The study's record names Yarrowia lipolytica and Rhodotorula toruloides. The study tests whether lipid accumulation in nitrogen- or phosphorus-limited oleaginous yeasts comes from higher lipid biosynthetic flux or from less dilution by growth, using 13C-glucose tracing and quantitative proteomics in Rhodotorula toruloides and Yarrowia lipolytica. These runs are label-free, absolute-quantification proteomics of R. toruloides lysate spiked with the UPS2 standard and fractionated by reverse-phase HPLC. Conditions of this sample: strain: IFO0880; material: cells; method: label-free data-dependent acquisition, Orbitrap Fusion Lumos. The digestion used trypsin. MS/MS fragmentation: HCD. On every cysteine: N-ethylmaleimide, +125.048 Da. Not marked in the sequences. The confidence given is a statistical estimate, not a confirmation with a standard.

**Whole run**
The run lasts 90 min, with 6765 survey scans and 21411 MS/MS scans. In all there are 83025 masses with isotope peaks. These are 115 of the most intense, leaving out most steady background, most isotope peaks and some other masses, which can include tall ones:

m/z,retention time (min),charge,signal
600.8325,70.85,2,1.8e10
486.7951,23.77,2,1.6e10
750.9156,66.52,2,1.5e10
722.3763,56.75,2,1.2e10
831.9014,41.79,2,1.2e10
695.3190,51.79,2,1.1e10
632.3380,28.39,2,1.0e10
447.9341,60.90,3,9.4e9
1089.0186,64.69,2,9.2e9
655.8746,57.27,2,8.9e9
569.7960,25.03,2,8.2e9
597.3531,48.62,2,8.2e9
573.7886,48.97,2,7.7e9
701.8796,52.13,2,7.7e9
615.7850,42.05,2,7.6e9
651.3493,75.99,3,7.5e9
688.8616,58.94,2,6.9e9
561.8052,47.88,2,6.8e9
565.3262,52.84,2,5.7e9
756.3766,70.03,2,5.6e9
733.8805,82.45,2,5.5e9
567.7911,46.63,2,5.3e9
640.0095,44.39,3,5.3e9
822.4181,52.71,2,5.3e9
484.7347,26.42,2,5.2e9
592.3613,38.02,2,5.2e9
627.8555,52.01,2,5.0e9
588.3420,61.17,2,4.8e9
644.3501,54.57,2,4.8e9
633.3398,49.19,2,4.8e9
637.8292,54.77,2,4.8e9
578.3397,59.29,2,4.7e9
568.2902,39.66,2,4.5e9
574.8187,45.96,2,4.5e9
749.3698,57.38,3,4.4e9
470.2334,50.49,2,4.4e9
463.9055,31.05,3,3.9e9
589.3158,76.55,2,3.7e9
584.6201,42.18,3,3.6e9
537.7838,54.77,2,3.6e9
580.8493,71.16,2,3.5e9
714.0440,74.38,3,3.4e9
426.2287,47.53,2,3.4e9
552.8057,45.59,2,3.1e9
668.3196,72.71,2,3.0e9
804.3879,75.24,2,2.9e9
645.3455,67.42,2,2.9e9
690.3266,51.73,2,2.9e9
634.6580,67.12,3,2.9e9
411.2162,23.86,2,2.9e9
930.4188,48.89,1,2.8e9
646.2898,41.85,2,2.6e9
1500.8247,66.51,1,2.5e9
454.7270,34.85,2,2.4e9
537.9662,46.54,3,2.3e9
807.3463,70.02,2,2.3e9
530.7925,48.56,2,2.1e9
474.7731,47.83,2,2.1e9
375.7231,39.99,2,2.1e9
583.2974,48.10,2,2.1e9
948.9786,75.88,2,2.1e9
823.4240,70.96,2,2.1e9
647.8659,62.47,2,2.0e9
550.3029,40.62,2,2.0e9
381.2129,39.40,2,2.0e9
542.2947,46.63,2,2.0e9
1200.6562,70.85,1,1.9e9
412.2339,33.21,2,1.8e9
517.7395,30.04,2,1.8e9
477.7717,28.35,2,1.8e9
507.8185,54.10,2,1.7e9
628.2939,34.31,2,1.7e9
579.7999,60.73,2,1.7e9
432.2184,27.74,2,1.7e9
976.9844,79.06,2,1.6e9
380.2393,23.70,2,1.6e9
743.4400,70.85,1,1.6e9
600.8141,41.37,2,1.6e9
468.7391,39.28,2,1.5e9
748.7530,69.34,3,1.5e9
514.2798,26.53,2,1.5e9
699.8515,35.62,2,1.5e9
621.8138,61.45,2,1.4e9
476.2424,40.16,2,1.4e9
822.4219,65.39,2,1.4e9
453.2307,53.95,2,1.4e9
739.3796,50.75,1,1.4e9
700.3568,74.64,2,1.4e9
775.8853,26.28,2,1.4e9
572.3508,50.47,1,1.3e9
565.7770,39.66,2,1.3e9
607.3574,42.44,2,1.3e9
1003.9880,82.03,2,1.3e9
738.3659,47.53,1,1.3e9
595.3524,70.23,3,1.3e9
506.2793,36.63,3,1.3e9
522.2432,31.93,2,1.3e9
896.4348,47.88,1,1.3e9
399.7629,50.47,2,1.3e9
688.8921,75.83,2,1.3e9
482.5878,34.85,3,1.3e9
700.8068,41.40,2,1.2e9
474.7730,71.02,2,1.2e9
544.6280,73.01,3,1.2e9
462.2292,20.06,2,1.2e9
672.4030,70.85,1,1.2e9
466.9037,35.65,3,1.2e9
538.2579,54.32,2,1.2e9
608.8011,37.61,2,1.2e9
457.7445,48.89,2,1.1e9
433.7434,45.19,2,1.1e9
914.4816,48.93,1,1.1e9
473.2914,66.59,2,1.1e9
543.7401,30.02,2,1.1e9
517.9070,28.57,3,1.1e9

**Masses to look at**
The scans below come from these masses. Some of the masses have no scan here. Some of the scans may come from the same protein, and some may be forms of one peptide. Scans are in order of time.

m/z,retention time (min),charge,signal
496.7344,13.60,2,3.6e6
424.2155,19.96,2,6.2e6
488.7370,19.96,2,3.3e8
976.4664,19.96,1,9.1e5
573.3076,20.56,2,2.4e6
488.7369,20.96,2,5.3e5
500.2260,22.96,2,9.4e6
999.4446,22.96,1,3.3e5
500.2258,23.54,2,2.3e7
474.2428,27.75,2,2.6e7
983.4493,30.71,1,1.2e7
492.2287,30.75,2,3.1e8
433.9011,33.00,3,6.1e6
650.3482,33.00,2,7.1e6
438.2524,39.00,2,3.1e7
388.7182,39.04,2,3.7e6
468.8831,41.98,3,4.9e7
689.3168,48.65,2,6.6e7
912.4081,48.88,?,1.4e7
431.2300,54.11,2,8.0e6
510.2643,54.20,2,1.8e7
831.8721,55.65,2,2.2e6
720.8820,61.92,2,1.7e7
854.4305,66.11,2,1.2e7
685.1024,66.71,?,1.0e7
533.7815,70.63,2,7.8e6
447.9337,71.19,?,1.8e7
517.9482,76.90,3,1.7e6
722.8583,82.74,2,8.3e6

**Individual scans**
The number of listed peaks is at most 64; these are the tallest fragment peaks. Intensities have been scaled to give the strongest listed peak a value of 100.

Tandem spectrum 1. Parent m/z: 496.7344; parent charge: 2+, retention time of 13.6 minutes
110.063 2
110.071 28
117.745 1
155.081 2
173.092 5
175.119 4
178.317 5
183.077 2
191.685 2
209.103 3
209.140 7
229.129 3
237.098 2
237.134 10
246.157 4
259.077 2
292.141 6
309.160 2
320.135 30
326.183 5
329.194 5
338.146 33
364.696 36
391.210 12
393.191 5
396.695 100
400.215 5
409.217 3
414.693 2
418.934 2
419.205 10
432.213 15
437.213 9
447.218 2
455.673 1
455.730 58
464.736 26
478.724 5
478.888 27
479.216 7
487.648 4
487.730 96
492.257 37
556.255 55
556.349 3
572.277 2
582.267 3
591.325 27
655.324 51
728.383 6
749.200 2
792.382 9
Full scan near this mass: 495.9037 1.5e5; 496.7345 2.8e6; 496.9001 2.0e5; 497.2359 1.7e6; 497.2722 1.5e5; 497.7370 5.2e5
Likeliest peptide: EAHVYM[+15.9949]AR (0.99)
Source protein: RHTO0S04e00562g1_1 (RHTO0S_04e00562g, A0A061AWI4)
Peak labels: Imm-H 110.071 | a2 173.092 | y1 175.119 | b2-H2O 183.077 | AH internal 209.103 | HV-CO internal 209.140 | y2-NH3 229.129 | HV internal 237.134 | y2 246.157 | b3-H2O 320.135 | y3-CH4SO 329.194 | b3 338.146 | y6-CH4SO 2+ 364.696 | y3 393.191 | y6 2+ 396.695 | y7-CH4SO 2+ 400.215 | a4 409.217 | b4-H2O 419.205 | y7 2+ 432.213 | b4 437.213 | precursor-CH4SO 2+ 464.736 | precursor-H2O 2+ 487.730 | y4-CH4SO 492.257 | y4 556.255 | b5-H2O 582.267 | y5-CH4SO 591.325 | y5 655.324 | y6-CH4SO 728.383 | y6 792.382

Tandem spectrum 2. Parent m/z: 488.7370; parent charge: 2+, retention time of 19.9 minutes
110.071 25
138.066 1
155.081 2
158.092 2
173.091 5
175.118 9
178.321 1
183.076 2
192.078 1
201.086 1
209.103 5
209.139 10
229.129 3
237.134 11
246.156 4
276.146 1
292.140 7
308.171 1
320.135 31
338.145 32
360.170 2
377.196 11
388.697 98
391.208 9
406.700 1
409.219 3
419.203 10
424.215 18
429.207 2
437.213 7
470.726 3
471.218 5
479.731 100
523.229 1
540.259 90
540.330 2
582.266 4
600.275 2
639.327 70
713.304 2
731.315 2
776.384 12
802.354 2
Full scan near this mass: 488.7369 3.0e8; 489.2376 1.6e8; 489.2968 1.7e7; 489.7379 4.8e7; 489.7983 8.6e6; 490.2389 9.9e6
Relative to scan 1, the neutral mass is about 15.99 Da lighter. The peaks in common include scan 1's b3, b4, y1 and y2. Moved by the same mass, divided by the ion's charge: scan 1's y3 to 377.196, y4 to 540.259, y5 to 639.327, y6 to 776.384, y6 2+ to 388.697.
Likeliest peptide: EAHVYMAR (0.99)
Source protein: RHTO0S04e00562g1_1 (RHTO0S_04e00562g, A0A061AWI4)
Peak labels: Imm-H 110.071 | y1-NH3 158.092 | a2 173.091 | y1 175.118 | b2-H2O 183.076 | b2 201.086 | AH internal 209.103 | HV-CO internal 209.139 | y2-NH3 229.129 | HV internal 237.134 | y2 246.156 | AHV internal 308.171 | b3-H2O 320.135 | b3 338.145 | y3-NH3 360.170 | y3 377.196 | y6 2+ 388.697 | a4 409.219 | b4-H2O 419.203 | y7 2+ 424.215 | b4 437.213 | precursor-H2O 2+ 479.731 | y4-NH3 523.229 | y4 540.259 | b5-H2O 582.266 | b5 600.275 | y5 639.327 | b6-H2O 713.304 | b6 731.315 | y6 776.384 | b7 802.354

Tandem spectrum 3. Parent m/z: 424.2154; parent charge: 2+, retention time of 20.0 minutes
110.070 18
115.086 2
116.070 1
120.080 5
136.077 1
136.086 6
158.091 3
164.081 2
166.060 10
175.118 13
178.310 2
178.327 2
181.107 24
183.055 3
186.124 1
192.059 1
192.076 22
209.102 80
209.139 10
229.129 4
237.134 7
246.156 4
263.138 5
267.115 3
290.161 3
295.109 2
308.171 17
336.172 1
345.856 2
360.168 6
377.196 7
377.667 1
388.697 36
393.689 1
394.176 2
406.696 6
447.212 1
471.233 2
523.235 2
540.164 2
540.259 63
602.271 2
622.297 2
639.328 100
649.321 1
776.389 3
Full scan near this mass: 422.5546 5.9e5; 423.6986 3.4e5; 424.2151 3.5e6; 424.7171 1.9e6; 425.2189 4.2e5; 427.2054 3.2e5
Against scan 2, the neutral mass is about 129.04 Da lighter. The two peak together, so the shorter may have broken off the longer in the ion source. Shared peaks include that scan's y1, y2, y3, y4, y5, y6 and y6 2+. Shifted by that mass: that scan's b3 to 209.102 (b2 here), b4 to 308.171 (b3 here), b5 to 471.233 (b4 here), b6 to 602.271 (b5 here).
Likeliest peptide: AHVYMAR (0.99)
Source protein: RHTO0S04e00562g1_1 (RHTO0S_04e00562g, A0A061AWI4)
Peak labels: Imm-H 110.070 | Imm-Y 136.077 | y1-NH3 158.091 | y1 175.118 | a2 181.107 | b2 209.102 | HV-CO internal 209.139 | y2-NH3 229.129 | HV internal 237.134 | y2 246.156 | VY internal 263.138 | YM-CO internal 267.115 | b3-H2O 290.161 | YM internal 295.109 | b3 308.171 | y3-NH3 360.168 | y3 377.196 | y6 2+ 388.697 | VYM internal 394.176 | b4 471.233 | y4-NH3 523.235 | y4 540.259 | b5 602.271 | y5-NH3 622.297 | y5 639.328 | y6 776.389

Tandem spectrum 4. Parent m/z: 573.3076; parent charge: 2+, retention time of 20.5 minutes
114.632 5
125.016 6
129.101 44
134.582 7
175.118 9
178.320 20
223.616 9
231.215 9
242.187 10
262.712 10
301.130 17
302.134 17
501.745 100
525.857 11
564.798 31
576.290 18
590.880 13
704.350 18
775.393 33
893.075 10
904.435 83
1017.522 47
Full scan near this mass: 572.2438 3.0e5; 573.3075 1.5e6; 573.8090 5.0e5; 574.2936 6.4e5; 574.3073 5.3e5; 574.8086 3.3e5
Likeliest peptide: KLEAQMAAQR (0.99)
Source protein: BY PROTMAP: gi|647402938|emb|CDR49126.1| RHTO0S23e01178g1_1 [Rhodosporidium toruloides] (FGENESH: predicted gene_1.48, A0A0K3C6B6)
Peak labels: y1 175.118 | b2 242.187 | precursor-NH3 2+ 564.798 | y5 576.290 | y6 704.350 | y7 775.393 | y8 904.435 | y9 1017.522

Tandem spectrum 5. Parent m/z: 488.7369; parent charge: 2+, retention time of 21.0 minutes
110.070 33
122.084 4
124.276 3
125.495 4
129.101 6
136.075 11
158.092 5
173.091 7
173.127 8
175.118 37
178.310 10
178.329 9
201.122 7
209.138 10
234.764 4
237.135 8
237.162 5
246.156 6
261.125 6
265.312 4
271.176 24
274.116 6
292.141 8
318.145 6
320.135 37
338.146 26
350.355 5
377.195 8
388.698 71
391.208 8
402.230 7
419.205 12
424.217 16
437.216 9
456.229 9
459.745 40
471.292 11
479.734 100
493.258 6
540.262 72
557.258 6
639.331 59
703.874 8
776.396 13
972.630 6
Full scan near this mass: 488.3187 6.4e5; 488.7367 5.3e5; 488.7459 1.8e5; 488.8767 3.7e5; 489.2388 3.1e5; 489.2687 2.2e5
The same precursor as scan 2. Recurring here: that scan's y1, y2, y3, y4, y5, y6, y6 2+ and y7 2+.
Likeliest peptide: EAHVYMAR (0.99)
Source protein: RHTO0S04e00562g1_1 (RHTO0S_04e00562g, A0A061AWI4)
Peak labels: Imm-H 110.070 | Imm-Y 136.075 | y1-NH3 158.092 | a2 173.091 | y1 175.118 | HV-CO internal 209.138 | HV internal 237.135 | y2 246.156 | b3-H2O 320.135 | b3 338.146 | y3 377.195 | y6 2+ 388.698 | b4-H2O 419.205 | y7 2+ 424.217 | b4 437.216 | precursor-H2O 2+ 479.734 | y4 540.262 | y5 639.331 | y6 776.396

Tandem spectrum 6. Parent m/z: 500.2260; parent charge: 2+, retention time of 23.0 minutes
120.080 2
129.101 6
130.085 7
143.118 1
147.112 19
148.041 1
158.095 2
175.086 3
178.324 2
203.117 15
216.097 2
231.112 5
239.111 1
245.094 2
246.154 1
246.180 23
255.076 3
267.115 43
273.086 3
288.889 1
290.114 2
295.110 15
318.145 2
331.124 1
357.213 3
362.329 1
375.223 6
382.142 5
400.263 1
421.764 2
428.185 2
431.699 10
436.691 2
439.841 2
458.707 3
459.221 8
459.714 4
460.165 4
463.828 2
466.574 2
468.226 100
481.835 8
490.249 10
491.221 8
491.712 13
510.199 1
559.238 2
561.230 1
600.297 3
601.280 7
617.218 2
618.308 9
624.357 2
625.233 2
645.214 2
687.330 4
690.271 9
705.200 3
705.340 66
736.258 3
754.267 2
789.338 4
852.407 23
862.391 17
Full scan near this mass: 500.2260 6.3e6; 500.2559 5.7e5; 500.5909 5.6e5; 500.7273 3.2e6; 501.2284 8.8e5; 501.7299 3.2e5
Likeliest peptide: M[+15.9949]FSQDEVK (0.99)
Source protein: Enoyl reductase (ER) domain-containing protein (AAT19DRAFT_12971, A0A2T0AD63)
Peak labels: Imm-F 120.080 | y1-H2O 129.101 | y1-NH3 130.085 | y1 147.112 | SQ internal 216.097 | b2-CH4SO 231.112 | y2 246.180 | a2 267.115 | b2 295.110 | b3-CH4SO 318.145 | SQD internal 331.124 | y3-H2O 357.213 | y3 375.223 | b3 382.142 | SQDE internal 460.165 | precursor-CH4SO 2+ 468.226 | y4 490.249 | precursor-H2O 2+ 491.221 | precursor-NH3 2+ 491.712 | b4 510.199 | b5-CH4SO 561.230 | y5-H2O 600.297 | y5-NH3 601.280 | y5 618.308 | y6-H2O 687.330 | b6-CH4SO 690.271 | y6 705.340 | b6-H2O 736.258 | b6 754.267 | b7-CH4SO 789.338 | y7 852.407

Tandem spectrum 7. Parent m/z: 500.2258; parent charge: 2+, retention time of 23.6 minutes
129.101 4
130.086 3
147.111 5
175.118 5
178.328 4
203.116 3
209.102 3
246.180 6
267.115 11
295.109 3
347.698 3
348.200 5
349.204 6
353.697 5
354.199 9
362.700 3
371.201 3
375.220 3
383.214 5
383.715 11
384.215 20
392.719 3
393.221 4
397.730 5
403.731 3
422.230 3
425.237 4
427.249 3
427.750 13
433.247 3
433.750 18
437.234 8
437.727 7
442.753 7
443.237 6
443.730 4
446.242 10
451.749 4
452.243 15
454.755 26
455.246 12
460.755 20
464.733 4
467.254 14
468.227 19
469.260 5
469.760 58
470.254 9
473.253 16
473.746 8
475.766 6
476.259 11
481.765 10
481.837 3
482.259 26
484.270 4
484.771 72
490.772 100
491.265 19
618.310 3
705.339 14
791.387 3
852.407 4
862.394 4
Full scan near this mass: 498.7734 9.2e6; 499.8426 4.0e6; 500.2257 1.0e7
Same precursor as scan 6. Recurring here: scan 6's b2, y1, y2, y3, y5, y6 and y7.
Likeliest peptide: M[+15.9949]FSQDEVK (0.90)
Source protein: Enoyl reductase (ER) domain-containing protein (AAT19DRAFT_12971, A0A2T0AD63)
Peak labels: y1-H2O 129.101 | y1-NH3 130.086 | y1 147.111 | y2 246.180 | a2 267.115 | b2 295.109 | y3 375.220 | precursor-CH4SO 2+ 468.227 | y5 618.310 | y6 705.339 | y7 852.407

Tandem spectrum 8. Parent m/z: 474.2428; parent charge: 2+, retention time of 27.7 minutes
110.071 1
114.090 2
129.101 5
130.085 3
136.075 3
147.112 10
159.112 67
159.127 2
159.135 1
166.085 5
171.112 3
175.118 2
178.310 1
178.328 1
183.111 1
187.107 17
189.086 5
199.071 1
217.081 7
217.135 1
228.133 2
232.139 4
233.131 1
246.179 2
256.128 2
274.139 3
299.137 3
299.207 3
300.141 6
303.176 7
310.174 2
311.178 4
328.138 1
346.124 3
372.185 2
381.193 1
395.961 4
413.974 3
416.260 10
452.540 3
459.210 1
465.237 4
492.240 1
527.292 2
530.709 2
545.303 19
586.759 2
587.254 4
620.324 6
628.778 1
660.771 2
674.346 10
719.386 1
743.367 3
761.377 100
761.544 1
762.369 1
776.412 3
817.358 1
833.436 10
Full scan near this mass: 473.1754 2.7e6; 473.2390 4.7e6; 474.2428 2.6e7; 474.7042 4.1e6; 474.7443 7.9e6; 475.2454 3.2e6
Likeliest peptide: SVSEELAGR (0.99)
Source protein: Kynurenine 3-monooxygenase (FGENESH: predicted gene_1.803, A0A0K3C8J6)
Peak labels: a2 159.112 | y1 175.118 | b2 187.107 | SE-CO internal 189.086 | SE-H2O internal 199.071 | SE internal 217.081 | y2 232.139 | b3-H2O 256.128 | b3 274.139 | y3 303.176 | SEE internal 346.124 | y7-H2O 2+ 372.185 | y7 2+ 381.193 | y4 416.260 | SEEL internal 459.210 | precursor-H2O 2+ 465.237 | y5-H2O 527.292 | y5 545.303 | y6 674.346 | y7-H2O 743.367 | y7 761.377
Another precursor seems to contribute: IGGVGTTDVK/2 at m/z 473.76, with y1 147.112 | b2 171.112 | b3 228.133 | y2 246.179 | y6 620.324 | y8 776.412 | y9 833.436

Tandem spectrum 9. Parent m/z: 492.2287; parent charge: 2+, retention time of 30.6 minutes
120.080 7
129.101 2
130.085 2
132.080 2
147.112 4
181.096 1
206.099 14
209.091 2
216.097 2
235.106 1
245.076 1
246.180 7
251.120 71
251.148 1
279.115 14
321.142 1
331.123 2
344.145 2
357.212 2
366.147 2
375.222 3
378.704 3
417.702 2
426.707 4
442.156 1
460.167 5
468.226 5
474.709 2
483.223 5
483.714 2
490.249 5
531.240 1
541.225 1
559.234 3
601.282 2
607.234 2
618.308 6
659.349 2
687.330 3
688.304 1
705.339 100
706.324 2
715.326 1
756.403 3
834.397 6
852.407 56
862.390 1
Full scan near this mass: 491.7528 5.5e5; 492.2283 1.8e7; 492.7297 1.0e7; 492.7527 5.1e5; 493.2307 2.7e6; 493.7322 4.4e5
Relative to scan 7, this peptide measures about 15.99 Da lighter. The peaks in common include scan 7's y1, y2, y3, y5, y6 and y7. Moved by the same mass: that scan's b2 to 279.115.
Likeliest peptide: MFSQDEVK (0.99)
Source protein: Enoyl reductase (ER) domain-containing protein (AAT19DRAFT_12971, A0A2T0AD63)
Peak labels: Imm-F 120.080 | y1-H2O 129.101 | y1-NH3 130.085 | y1 147.112 | SQ internal 216.097 | FS internal 235.106 | DE internal 245.076 | y2 246.180 | a2 251.120 | b2 279.115 | SQD internal 331.123 | DEV internal 344.145 | y3-H2O 357.212 | b3 366.147 | y3 375.222 | y7-H2O 2+ 417.702 | y7 2+ 426.707 | SQDE internal 460.167 | precursor-H2O 2+ 483.223 | precursor-NH3 2+ 483.714 | y4 490.249 | y5-NH3 601.282 | y5 618.308 | y6-H2O 687.330 | y6 705.339 | y7-H2O 834.397 | y7 852.407

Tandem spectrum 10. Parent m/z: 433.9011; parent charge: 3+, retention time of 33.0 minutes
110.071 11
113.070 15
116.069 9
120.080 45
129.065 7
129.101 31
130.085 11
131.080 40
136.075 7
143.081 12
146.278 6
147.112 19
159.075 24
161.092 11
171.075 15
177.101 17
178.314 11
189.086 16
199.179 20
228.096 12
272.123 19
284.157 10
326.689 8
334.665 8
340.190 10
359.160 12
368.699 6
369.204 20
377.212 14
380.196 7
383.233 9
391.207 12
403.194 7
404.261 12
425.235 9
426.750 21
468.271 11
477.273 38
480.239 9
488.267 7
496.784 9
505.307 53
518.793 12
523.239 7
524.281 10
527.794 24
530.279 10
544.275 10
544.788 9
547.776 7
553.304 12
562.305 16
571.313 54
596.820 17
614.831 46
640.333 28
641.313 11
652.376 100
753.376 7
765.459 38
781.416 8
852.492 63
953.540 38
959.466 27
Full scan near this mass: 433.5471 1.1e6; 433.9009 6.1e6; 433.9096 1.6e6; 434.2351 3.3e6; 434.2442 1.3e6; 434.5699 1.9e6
Likeliest peptide: ASSTTSLFTTRK (0.99)
Source protein: RHTO0S07e04170g1_1 (RHTO0S_07e04170g, A0A061AZ07)
Peak labels: Imm-F 120.080 | y1-H2O 129.101 | y1-NH3 130.085 | a2 131.080 | y1 147.112 | b2 159.075 | ST-CO internal 161.092 | ST-H2O internal 171.075 | ST internal 189.086 | b3-H2O 228.096 | y5 2+ 326.689 | y6 2+ 383.233 | y3 404.261 | y7 2+ 426.750 | y8-H2O 2+ 468.271 | y8 2+ 477.273 | y4 505.307 | y9-H2O 2+ 518.793 | y9 2+ 527.794 | y10-H2O 2+ 562.305 | y10 2+ 571.313 | y11 2+ 614.831 | y5 652.376 | y6 765.459 | y7 852.492 | y8 953.540

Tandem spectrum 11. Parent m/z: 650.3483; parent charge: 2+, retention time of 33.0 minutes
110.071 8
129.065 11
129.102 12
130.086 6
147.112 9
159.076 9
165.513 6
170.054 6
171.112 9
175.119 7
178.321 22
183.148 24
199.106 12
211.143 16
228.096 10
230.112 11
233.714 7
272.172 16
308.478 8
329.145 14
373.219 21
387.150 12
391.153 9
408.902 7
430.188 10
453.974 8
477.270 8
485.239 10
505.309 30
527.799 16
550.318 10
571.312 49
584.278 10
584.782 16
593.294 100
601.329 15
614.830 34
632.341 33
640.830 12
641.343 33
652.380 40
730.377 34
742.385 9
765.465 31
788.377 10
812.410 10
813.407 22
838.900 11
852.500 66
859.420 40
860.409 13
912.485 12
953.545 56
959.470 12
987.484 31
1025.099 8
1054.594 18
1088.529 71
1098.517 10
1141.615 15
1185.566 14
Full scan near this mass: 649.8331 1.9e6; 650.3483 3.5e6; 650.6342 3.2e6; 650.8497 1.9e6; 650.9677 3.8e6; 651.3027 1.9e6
Same neutral mass as scan 10, at another charge and at about the same time. Shared peaks include scan 10's y5, y6, y7, y8, y8 2+, y9 2+, y10 2+ and y11 2+.
Likeliest peptide: ASSTTSLFTTRK (0.99)
Source protein: RHTO0S07e04170g1_1 (RHTO0S_07e04170g, A0A061AZ07)
Peak labels: y1-H2O 129.102 | y1-NH3 130.086 | y1 147.112 | b2 159.076 | b3-H2O 228.096 | b4-H2O 329.145 | b5-H2O 430.188 | y8 2+ 477.270 | y4 505.309 | y9 2+ 527.799 | y10 2+ 571.312 | y11 2+ 614.830 | precursor-H2O 2+ 641.343 | y5 652.380 | y6 765.465 | y7 852.500 | y8 953.545 | y9 1054.594 | y10 1141.615
Another precursor seems to contribute: LPTQEEEVTPR/2 at m/z 649.83, with y1 175.119 | b2 211.143 | y2 272.172 | y3 373.219 | y5 601.329 | y6 730.377 | y7 859.420 | y10 1185.566

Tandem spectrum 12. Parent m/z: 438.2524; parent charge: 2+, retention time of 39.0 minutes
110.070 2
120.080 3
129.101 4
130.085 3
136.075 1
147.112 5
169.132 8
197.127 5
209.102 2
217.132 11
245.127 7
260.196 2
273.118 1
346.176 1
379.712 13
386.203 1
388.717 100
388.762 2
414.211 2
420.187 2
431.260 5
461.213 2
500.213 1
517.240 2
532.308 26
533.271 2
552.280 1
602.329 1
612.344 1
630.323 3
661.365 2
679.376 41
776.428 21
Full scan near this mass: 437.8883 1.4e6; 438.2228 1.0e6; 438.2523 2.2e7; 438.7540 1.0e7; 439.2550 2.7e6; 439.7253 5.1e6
Likeliest peptide: VPFTGNIK (0.99)
Source protein: RHTO0S10e00716g1_1 (RHTO0S_10e00716g, A0A061BCW2)
Peak labels: Imm-F 120.080 | y1-H2O 129.101 | y1-NH3 130.085 | y1 147.112 | a2 169.132 | b2 197.127 | PF-CO internal 217.132 | PF internal 245.127 | y2 260.196 | TGN internal 273.118 | PFT internal 346.176 | y7-H2O 2+ 379.712 | TGNI internal 386.203 | y7 2+ 388.717 | FTGN internal 420.187 | y4 431.260 | PFTGN internal 517.240 | y5 532.308 | PFTGNI internal 630.323 | y6-H2O 661.365 | y6 679.376 | y7 776.428

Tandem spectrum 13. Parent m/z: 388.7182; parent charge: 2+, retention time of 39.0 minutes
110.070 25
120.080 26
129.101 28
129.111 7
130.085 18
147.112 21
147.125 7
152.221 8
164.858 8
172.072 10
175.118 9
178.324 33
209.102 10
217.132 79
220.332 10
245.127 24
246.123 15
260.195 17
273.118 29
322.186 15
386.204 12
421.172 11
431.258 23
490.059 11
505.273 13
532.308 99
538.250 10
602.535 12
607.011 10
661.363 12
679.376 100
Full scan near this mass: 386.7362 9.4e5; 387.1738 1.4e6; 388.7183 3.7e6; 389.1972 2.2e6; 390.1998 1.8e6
Compared with scan 12, the neutral mass is about 99.07 Da lighter. The peaks in common include scan 12's y1, y2, y4, y5 and y6.
Likeliest peptide: PFTGNIK (0.99)
Source protein: RHTO0S10e00716g1_1 (RHTO0S_10e00716g, A0A061BCW2)
Peak labels: Imm-F 120.080 | y1-H2O 129.101 | y1-NH3 130.085 | y1 147.112 | GN internal 172.072 | a2 217.132 | b2 245.127 | y2 260.195 | TGN internal 273.118 | TGNI internal 386.204 | y4 431.258 | y5 532.308 | y6-H2O 661.363 | y6 679.376

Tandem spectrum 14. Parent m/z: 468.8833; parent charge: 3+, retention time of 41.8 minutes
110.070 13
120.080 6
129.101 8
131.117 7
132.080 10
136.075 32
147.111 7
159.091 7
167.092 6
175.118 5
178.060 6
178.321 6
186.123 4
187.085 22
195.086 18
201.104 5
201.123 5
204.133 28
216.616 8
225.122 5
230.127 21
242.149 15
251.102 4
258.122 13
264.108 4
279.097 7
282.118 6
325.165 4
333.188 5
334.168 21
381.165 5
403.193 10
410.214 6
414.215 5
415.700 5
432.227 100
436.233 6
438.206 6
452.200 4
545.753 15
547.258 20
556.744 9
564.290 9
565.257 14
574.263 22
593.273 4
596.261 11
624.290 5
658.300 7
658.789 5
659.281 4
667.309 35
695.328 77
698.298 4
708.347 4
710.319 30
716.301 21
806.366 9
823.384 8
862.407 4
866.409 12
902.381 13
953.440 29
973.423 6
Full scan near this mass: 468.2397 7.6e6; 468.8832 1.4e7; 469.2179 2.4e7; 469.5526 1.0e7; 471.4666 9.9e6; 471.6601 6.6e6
Likeliest peptide: AWGHSGVYDPMGK (0.99)
Source protein: FGENESH: predicted gene_6.393 protein (FGENESH: predicted gene_6.393, A0A0K3CGF0)
Peak labels: Imm-H 110.070 | y1-H2O 129.101 | Imm-Y 136.075 | y1 147.111 | Imm-W 159.091 | GH-CO internal 167.092 | y2-H2O 186.123 | GH internal 195.086 | y2 204.133 | y4 2+ 216.616 | a2 230.127 | YD-CO internal 251.102 | b2 258.122 | GHS-H2O internal 264.108 | YD internal 279.097 | GHS internal 282.118 | WGH internal 381.165 | y4-H2O 414.215 | y4 432.227 | b4 452.200 | y10 2+ 545.753 | y5 547.258 | y11-H2O 2+ 565.257 | y11 2+ 574.263 | b6 596.261 | y12-H2O 2+ 658.300 | y12-NH3 2+ 658.789 | y12 2+ 667.309 | b7 695.328 | y6 710.319 | y8 866.409 | y9 953.440 | b9 973.423

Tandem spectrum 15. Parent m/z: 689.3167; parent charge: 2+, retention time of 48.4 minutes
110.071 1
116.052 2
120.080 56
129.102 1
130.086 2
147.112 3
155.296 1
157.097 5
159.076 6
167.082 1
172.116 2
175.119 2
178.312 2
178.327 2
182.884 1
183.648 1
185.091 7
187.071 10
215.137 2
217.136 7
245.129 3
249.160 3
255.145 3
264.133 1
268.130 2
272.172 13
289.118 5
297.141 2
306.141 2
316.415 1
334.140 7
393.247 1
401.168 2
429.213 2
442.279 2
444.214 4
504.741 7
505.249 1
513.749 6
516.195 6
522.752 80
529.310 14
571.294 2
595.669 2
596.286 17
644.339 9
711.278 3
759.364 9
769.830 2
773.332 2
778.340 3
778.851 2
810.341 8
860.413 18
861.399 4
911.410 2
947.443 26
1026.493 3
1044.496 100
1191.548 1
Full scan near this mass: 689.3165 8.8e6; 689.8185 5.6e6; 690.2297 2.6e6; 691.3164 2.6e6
Likeliest peptide: DAFPSTDDSGIPR (0.99)
Source protein: RNA polymerase II transcription factor B subunit 3 (AAT19DRAFT_13691, A0A2T0ACC7)
Peak labels: Imm-F 120.080 | PS-CO internal 157.097 | a2 159.076 | PS-H2O internal 167.082 | y1 175.119 | PS internal 185.091 | b2 187.071 | FP-CO internal 217.136 | FP internal 245.129 | y2-NH3 255.145 | y2 272.172 | b3 334.140 | PSTD internal 401.168 | y4 442.279 | y10-H2O 2+ 513.749 | PSTDD internal 516.195 | y10 2+ 522.752 | y5 529.310 | y11 2+ 596.286 | y6 644.339 | y7 759.364 | y8 860.413 | y9 947.443 | y10-H2O 1026.493 | y10 1044.496

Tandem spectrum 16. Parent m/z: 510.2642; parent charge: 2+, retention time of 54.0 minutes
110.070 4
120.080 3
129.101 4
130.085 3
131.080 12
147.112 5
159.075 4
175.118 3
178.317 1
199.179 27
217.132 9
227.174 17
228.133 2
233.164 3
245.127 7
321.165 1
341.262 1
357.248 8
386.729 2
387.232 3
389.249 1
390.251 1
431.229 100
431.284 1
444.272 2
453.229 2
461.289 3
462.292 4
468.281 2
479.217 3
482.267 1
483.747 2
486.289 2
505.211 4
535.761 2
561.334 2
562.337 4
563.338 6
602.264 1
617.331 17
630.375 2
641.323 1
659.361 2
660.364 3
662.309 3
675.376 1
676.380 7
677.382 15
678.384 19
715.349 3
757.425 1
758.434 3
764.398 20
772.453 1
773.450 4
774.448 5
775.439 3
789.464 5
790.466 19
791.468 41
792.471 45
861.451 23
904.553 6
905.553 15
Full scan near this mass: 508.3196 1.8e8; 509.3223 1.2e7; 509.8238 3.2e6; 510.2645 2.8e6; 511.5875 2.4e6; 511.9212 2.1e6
Likeliest peptide: SAPFMEPLK (0.95)
Source protein: Enoyl reductase (ER) domain-containing protein (AAT19DRAFT_12971, A0A2T0AD63)
Peak labels: Imm-F 120.080 | y1-H2O 129.101 | y1-NH3 130.085 | a2 131.080 | y1 147.112 | b2 159.075 | a3 228.133 | y3 357.248 | y7 2+ 431.229 | y4-H2O 468.281 | y4 486.289 | PFME internal 505.211 | PFMEP internal 602.264 | y5 617.331 | PFMEPL internal 715.349 | y6 764.398 | y7 861.451

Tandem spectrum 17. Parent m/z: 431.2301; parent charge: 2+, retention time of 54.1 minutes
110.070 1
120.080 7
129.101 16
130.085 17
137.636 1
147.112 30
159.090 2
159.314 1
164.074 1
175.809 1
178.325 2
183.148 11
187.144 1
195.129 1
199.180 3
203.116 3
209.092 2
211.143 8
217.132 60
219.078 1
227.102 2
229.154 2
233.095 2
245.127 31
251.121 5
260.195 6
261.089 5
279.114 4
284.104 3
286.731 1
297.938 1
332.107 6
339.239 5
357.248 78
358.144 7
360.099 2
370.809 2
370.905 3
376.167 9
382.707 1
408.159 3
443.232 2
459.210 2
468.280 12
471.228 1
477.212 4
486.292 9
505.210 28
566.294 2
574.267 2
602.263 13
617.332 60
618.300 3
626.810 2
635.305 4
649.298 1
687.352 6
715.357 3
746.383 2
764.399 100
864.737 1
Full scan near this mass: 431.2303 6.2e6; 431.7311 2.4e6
Compared with scan 16, the neutral mass is about 158.07 Da lighter. The peaks in common include scan 16's y1, y3, y4, y5 and y6.
Likeliest peptide: PFMEPLK (0.99)
Source protein: Enoyl reductase (ER) domain-containing protein (AAT19DRAFT_12971, A0A2T0AD63)
Peak labels: Imm-F 120.080 | y1-H2O 129.101 | y1-NH3 130.085 | y1 147.112 | PL-CO internal 183.148 | EP-H2O internal 209.092 | PL internal 211.143 | a2 217.132 | EP internal 227.102 | ME-CO internal 233.095 | b2 245.127 | FM-CO internal 251.121 | y2 260.195 | ME internal 261.089 | FM internal 279.114 | y3-H2O 339.239 | y3 357.248 | MEP internal 358.144 | b3 376.167 | y6 2+ 382.707 | FME internal 408.159 | y4-H2O 468.280 | MEPL internal 471.228 | a4 477.212 | y4 486.292 | b4 505.210 | a5 574.267 | b5 602.263 | y5 617.332 | y6-H2O 746.383 | y6 764.399

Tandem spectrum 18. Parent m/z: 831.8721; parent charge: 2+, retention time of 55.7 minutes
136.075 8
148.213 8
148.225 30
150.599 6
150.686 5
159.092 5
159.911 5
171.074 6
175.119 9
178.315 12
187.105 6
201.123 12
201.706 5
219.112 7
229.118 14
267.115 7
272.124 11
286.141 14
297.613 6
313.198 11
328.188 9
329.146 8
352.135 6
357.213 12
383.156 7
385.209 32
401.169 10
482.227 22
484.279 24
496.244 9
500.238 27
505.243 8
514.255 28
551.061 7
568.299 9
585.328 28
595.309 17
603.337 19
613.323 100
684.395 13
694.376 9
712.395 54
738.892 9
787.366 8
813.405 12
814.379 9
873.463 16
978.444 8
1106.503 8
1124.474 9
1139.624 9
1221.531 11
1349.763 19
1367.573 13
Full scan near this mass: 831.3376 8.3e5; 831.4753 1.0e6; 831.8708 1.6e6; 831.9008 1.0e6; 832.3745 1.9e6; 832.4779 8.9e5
Likeliest peptide: DVNLDQMTDNDLNR (0.85); something unlisted (0.15)
Source protein: BY PROTMAP: gi|647402938|emb|CDR49126.1| RHTO0S23e01178g1_1 [Rhodosporidium toruloides] (FGENESH: predicted gene_1.48, A0A0K3C6B6)
Peak labels: y1 175.119 | b3 329.146 | y8 978.444 | y9 1106.503 | y10 1221.531

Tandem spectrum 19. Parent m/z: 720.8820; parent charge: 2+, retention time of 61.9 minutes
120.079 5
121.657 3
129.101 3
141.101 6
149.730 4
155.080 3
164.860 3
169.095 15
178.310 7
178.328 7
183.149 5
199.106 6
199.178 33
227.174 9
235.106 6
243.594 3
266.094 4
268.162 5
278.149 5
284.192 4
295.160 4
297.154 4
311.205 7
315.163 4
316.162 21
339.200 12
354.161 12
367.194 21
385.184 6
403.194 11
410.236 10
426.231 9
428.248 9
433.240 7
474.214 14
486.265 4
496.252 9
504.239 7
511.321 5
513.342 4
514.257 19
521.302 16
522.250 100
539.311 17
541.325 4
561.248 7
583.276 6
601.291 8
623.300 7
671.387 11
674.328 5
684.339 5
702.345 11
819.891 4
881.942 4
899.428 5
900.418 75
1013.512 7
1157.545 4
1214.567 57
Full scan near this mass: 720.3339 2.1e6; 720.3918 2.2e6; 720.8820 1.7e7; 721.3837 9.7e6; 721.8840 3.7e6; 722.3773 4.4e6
Likeliest peptide: LIGGSIPELSPDDK (0.99)
Source protein: FGENESH: predicted gene_6.393 protein (FGENESH: predicted gene_6.393, A0A0K3CGF0)
Peak labels: y1-H2O 129.101 | a2 199.178 | b2 227.174 | b3 284.192 | IGGS internal 315.163 | b5-H2O 410.236 | b5 428.248 | y4 474.214 | b6 541.325 | y5 561.248 | y6 674.328 | y8 900.418 | y9 1013.512 | y11 1157.545 | y12 1214.567

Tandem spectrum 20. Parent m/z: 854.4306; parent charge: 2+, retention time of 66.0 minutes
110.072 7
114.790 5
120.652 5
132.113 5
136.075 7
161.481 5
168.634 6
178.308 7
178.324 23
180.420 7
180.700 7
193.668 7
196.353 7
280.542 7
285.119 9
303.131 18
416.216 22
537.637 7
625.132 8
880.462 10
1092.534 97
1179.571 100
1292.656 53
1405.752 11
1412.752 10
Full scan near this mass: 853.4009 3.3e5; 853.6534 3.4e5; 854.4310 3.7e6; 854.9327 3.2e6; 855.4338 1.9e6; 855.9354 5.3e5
Likeliest peptide: SSQILSPDEALASYAR (0.90)
Source protein: BY PROTMAP: gi|342320005|gb|EGU11949.1| Proteophosphoglycan 5 [Rhodotorula glutinis ATCC 204091] (FGENESH: predicted gene_9.50, A0A0K3CIU0)
Peak labels: Imm-Y 136.075 | b3-H2O 285.119 | b3 303.131 | b4 416.216 | y8 880.462 | y10 1092.534 | y11 1179.571 | y12 1292.656 | y13 1405.752

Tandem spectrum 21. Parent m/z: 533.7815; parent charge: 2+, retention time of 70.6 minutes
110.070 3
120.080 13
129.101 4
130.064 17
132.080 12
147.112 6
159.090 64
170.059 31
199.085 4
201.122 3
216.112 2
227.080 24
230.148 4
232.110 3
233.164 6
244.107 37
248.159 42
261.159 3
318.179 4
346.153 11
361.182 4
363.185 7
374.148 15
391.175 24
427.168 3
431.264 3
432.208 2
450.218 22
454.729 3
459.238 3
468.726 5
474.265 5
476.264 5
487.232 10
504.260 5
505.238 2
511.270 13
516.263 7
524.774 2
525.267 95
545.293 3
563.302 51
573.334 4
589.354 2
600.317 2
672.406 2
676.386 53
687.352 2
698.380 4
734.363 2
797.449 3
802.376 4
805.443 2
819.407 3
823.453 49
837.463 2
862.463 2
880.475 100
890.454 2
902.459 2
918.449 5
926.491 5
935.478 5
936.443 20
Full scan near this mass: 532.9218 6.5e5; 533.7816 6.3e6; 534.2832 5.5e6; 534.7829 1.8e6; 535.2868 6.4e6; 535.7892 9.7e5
Likeliest peptide: WGFILSDTK (0.99)
Source protein: NADPH-dependent diflavin oxidoreductase 1 (TAH18, A0A511KMC4)
Peak labels: Imm-F 120.080 | y1-H2O 129.101 | y1 147.112 | Imm-W 159.090 | LS internal 201.122 | a2 216.112 | y2-H2O 230.148 | FI-CO internal 233.164 | b2 244.107 | y2 248.159 | FI internal 261.159 | GFI internal 318.179 | y3 363.185 | b3 391.175 | GFIL internal 431.264 | y4-H2O 432.208 | y4 450.218 | a4 476.264 | b4 504.260 | precursor-H2O 2+ 524.774 | precursor-NH3 2+ 525.267 | y5-H2O 545.293 | y5 563.302 | y6 676.386 | y7-H2O 805.443 | b7 819.407 | y7 823.453 | y8-H2O 862.463 | y8 880.475

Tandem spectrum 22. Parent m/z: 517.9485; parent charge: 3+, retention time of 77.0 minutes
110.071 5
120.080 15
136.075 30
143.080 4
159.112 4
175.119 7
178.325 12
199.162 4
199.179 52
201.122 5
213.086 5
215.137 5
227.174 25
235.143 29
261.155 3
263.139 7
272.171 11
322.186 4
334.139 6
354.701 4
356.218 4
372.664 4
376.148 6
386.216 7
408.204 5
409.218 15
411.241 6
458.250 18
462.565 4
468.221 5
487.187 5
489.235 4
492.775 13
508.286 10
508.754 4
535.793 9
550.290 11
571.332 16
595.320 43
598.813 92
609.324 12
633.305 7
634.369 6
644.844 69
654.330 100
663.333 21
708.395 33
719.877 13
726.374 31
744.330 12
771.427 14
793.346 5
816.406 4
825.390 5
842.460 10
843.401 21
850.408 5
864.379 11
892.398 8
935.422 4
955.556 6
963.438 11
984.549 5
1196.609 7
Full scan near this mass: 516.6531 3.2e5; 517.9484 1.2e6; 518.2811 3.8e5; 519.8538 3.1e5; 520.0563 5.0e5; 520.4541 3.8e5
Likeliest peptide: LLEPDYLHIWPR (0.99)
Source protein: Kynurenine 3-monooxygenase (FGENESH: predicted gene_1.803, A0A0K3C8J6)
Peak labels: Imm-H 110.071 | Imm-Y 136.075 | y1 175.119 | a2 199.179 | PD internal 213.086 | b2 227.174 | y2 272.171 | y5 2+ 354.701 | b3 356.218 | PDY internal 376.148 | y6 2+ 411.241 | y3 458.250 | PDYL internal 489.235 | y7 2+ 492.775 | y8 2+ 550.290 | y4 571.332 | y9 2+ 598.813 | y10-H2O 2+ 654.330 | y10 2+ 663.333 | y5 708.395 | y11 2+ 719.877 | y7 984.549 | y9 1196.609

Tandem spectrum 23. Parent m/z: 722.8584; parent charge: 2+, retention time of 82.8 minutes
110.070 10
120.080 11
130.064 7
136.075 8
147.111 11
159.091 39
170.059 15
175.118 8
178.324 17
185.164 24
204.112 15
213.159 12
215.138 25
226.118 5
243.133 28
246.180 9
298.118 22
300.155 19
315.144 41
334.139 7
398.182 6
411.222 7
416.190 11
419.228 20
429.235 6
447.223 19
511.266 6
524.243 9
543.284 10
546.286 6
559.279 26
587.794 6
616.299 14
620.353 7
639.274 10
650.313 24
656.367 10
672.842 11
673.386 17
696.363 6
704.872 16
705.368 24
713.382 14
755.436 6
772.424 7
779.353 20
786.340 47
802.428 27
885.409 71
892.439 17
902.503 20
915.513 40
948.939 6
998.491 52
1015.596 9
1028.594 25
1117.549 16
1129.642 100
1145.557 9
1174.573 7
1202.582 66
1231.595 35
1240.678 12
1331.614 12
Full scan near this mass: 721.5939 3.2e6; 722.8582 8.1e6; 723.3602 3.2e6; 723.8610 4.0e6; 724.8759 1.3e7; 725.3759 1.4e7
Likeliest peptide: IEGFIVFDYADR (0.99)
Source protein: Enoyl reductase (ER) domain-containing protein (AAT19DRAFT_12971, A0A2T0AD63)
Peak labels: Imm-F 120.080 | Imm-Y 136.075 | y1 175.118 | a2 215.138 | b2 243.133 | b3 300.155 | EGF internal 334.139 | a4 419.228 | b4 447.223 | y4 524.243 | y5 639.274 | y6 786.340 | y7 885.409 | y8 998.491 | y9 1145.557 | y10 1202.582 | y11 1331.614

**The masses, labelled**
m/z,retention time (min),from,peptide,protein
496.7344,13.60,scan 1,EAHVYM[+15.9949]AR,RHTO0S04e00562g1_1 (A0A061AWI4)
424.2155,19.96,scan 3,AHVYMAR,RHTO0S04e00562g1_1 (A0A061AWI4)
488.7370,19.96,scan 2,EAHVYMAR,RHTO0S04e00562g1_1 (A0A061AWI4)
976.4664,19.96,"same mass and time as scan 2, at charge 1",EAHVYMAR,RHTO0S04e00562g1_1 (A0A061AWI4)
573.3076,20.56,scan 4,KLEAQMAAQR,BY PROTMAP: gi|647402938|emb|CDR49126.1| RHTO0S23e01178g1_1 [Rhodosporidium toruloides] (A0A0K3C6B6)
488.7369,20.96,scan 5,EAHVYMAR,RHTO0S04e00562g1_1 (A0A061AWI4)
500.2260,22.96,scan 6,M[+15.9949]FSQDEVK,Enoyl reductase (ER) domain-containing protein (A0A2T0AD63)
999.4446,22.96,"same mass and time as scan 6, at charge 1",M[+15.9949]FSQDEVK,Enoyl reductase (ER) domain-containing protein (A0A2T0AD63)
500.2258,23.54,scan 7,M[+15.9949]FSQDEVK,Enoyl reductase (ER) domain-containing protein (A0A2T0AD63)
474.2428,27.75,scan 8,SVSEELAGR,Kynurenine 3-monooxygenase (A0A0K3C8J6)
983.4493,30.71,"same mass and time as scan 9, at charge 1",MFSQDEVK,Enoyl reductase (ER) domain-containing protein (A0A2T0AD63)
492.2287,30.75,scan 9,MFSQDEVK,Enoyl reductase (ER) domain-containing protein (A0A2T0AD63)
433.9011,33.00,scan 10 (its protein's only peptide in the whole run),ASSTTSLFTTRK,RHTO0S07e04170g1_1 (A0A061AZ07) (rests on one peptide)
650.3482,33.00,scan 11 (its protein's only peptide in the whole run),ASSTTSLFTTRK,RHTO0S07e04170g1_1 (A0A061AZ07) (rests on one peptide)
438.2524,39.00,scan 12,VPFTGNIK,RHTO0S10e00716g1_1 (A0A061BCW2)
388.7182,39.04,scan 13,PFTGNIK,RHTO0S10e00716g1_1 (A0A061BCW2)
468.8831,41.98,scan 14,AWGHSGVYDPMGK,FGENESH: predicted gene_6.393 protein (A0A0K3CGF0)
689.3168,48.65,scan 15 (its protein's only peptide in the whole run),DAFPSTDDSGIPR,RNA polymerase II transcription factor B subunit 3 (A0A2T0ACC7) (rests on one peptide)
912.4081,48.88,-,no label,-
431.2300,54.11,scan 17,PFMEPLK,Enoyl reductase (ER) domain-containing protein (A0A2T0AD63)
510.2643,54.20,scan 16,SAPFMEPLK,Enoyl reductase (ER) domain-containing protein (A0A2T0AD63)
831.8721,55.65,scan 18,DVNLDQMTDNDLNR,BY PROTMAP: gi|647402938|emb|CDR49126.1| RHTO0S23e01178g1_1 [Rhodosporidium toruloides] (A0A0K3C6B6)
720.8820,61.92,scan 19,LIGGSIPELSPDDK,FGENESH: predicted gene_6.393 protein (A0A0K3CGF0)
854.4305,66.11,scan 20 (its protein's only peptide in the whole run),SSQILSPDEALASYAR,BY PROTMAP: gi|342320005|gb|EGU11949.1| Proteophosphoglycan 5 [Rhodotorula glutinis ATCC 204091] (A0A0K3CIU0) (rests on one peptide)
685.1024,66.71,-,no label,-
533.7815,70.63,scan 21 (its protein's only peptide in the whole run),WGFILSDTK,TAH18 (rests on one peptide)
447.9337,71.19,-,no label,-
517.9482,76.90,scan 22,LLEPDYLHIWPR,Kynurenine 3-monooxygenase (A0A0K3C8J6)
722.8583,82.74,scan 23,IEGFIVFDYADR,Enoyl reductase (ER) domain-containing protein (A0A2T0AD63)

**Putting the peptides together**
- Scans 1, 2, 3 and 5: 2 peptides of RHTO0S04e00562g1_1 (RHTO0S_04e00562g, A0A061AWI4). These scans cover residues 10-17 of its 266 residues.
- Scans 4 and 18: 2 peptides of BY PROTMAP: gi|647402938|emb|CDR49126.1| RHTO0S23e01178g1_1 [Rhodosporidium toruloides] (FGENESH: predicted gene_1.48, A0A0K3C6B6). These scans cover residues 678-691 and 811-820 of its 1628 residues.
- Scans 6, 7, 9, 16, 17 and 23: 4 peptides of Enoyl reductase (ER) domain-containing protein (AAT19DRAFT_12971, A0A2T0AD63). These scans cover residues 115-122, 184-192 and 374-385 of its 442 residues.
- Scans 8 and 22: 2 peptides of Kynurenine 3-monooxygenase (FGENESH: predicted gene_1.803, A0A0K3C8J6). These scans cover residues 66-74 and 233-244 of its 540 residues.
- Scans 12 and 13: 2 peptides of RHTO0S10e00716g1_1 (RHTO0S_10e00716g, A0A061BCW2). These scans cover residues 76-83 of its 207 residues.
- Scans 14 and 19: 2 peptides of FGENESH: predicted gene_6.393 protein (FGENESH: predicted gene_6.393, A0A0K3CGF0). These scans cover residues 112-125 and 252-264 of its 309 residues.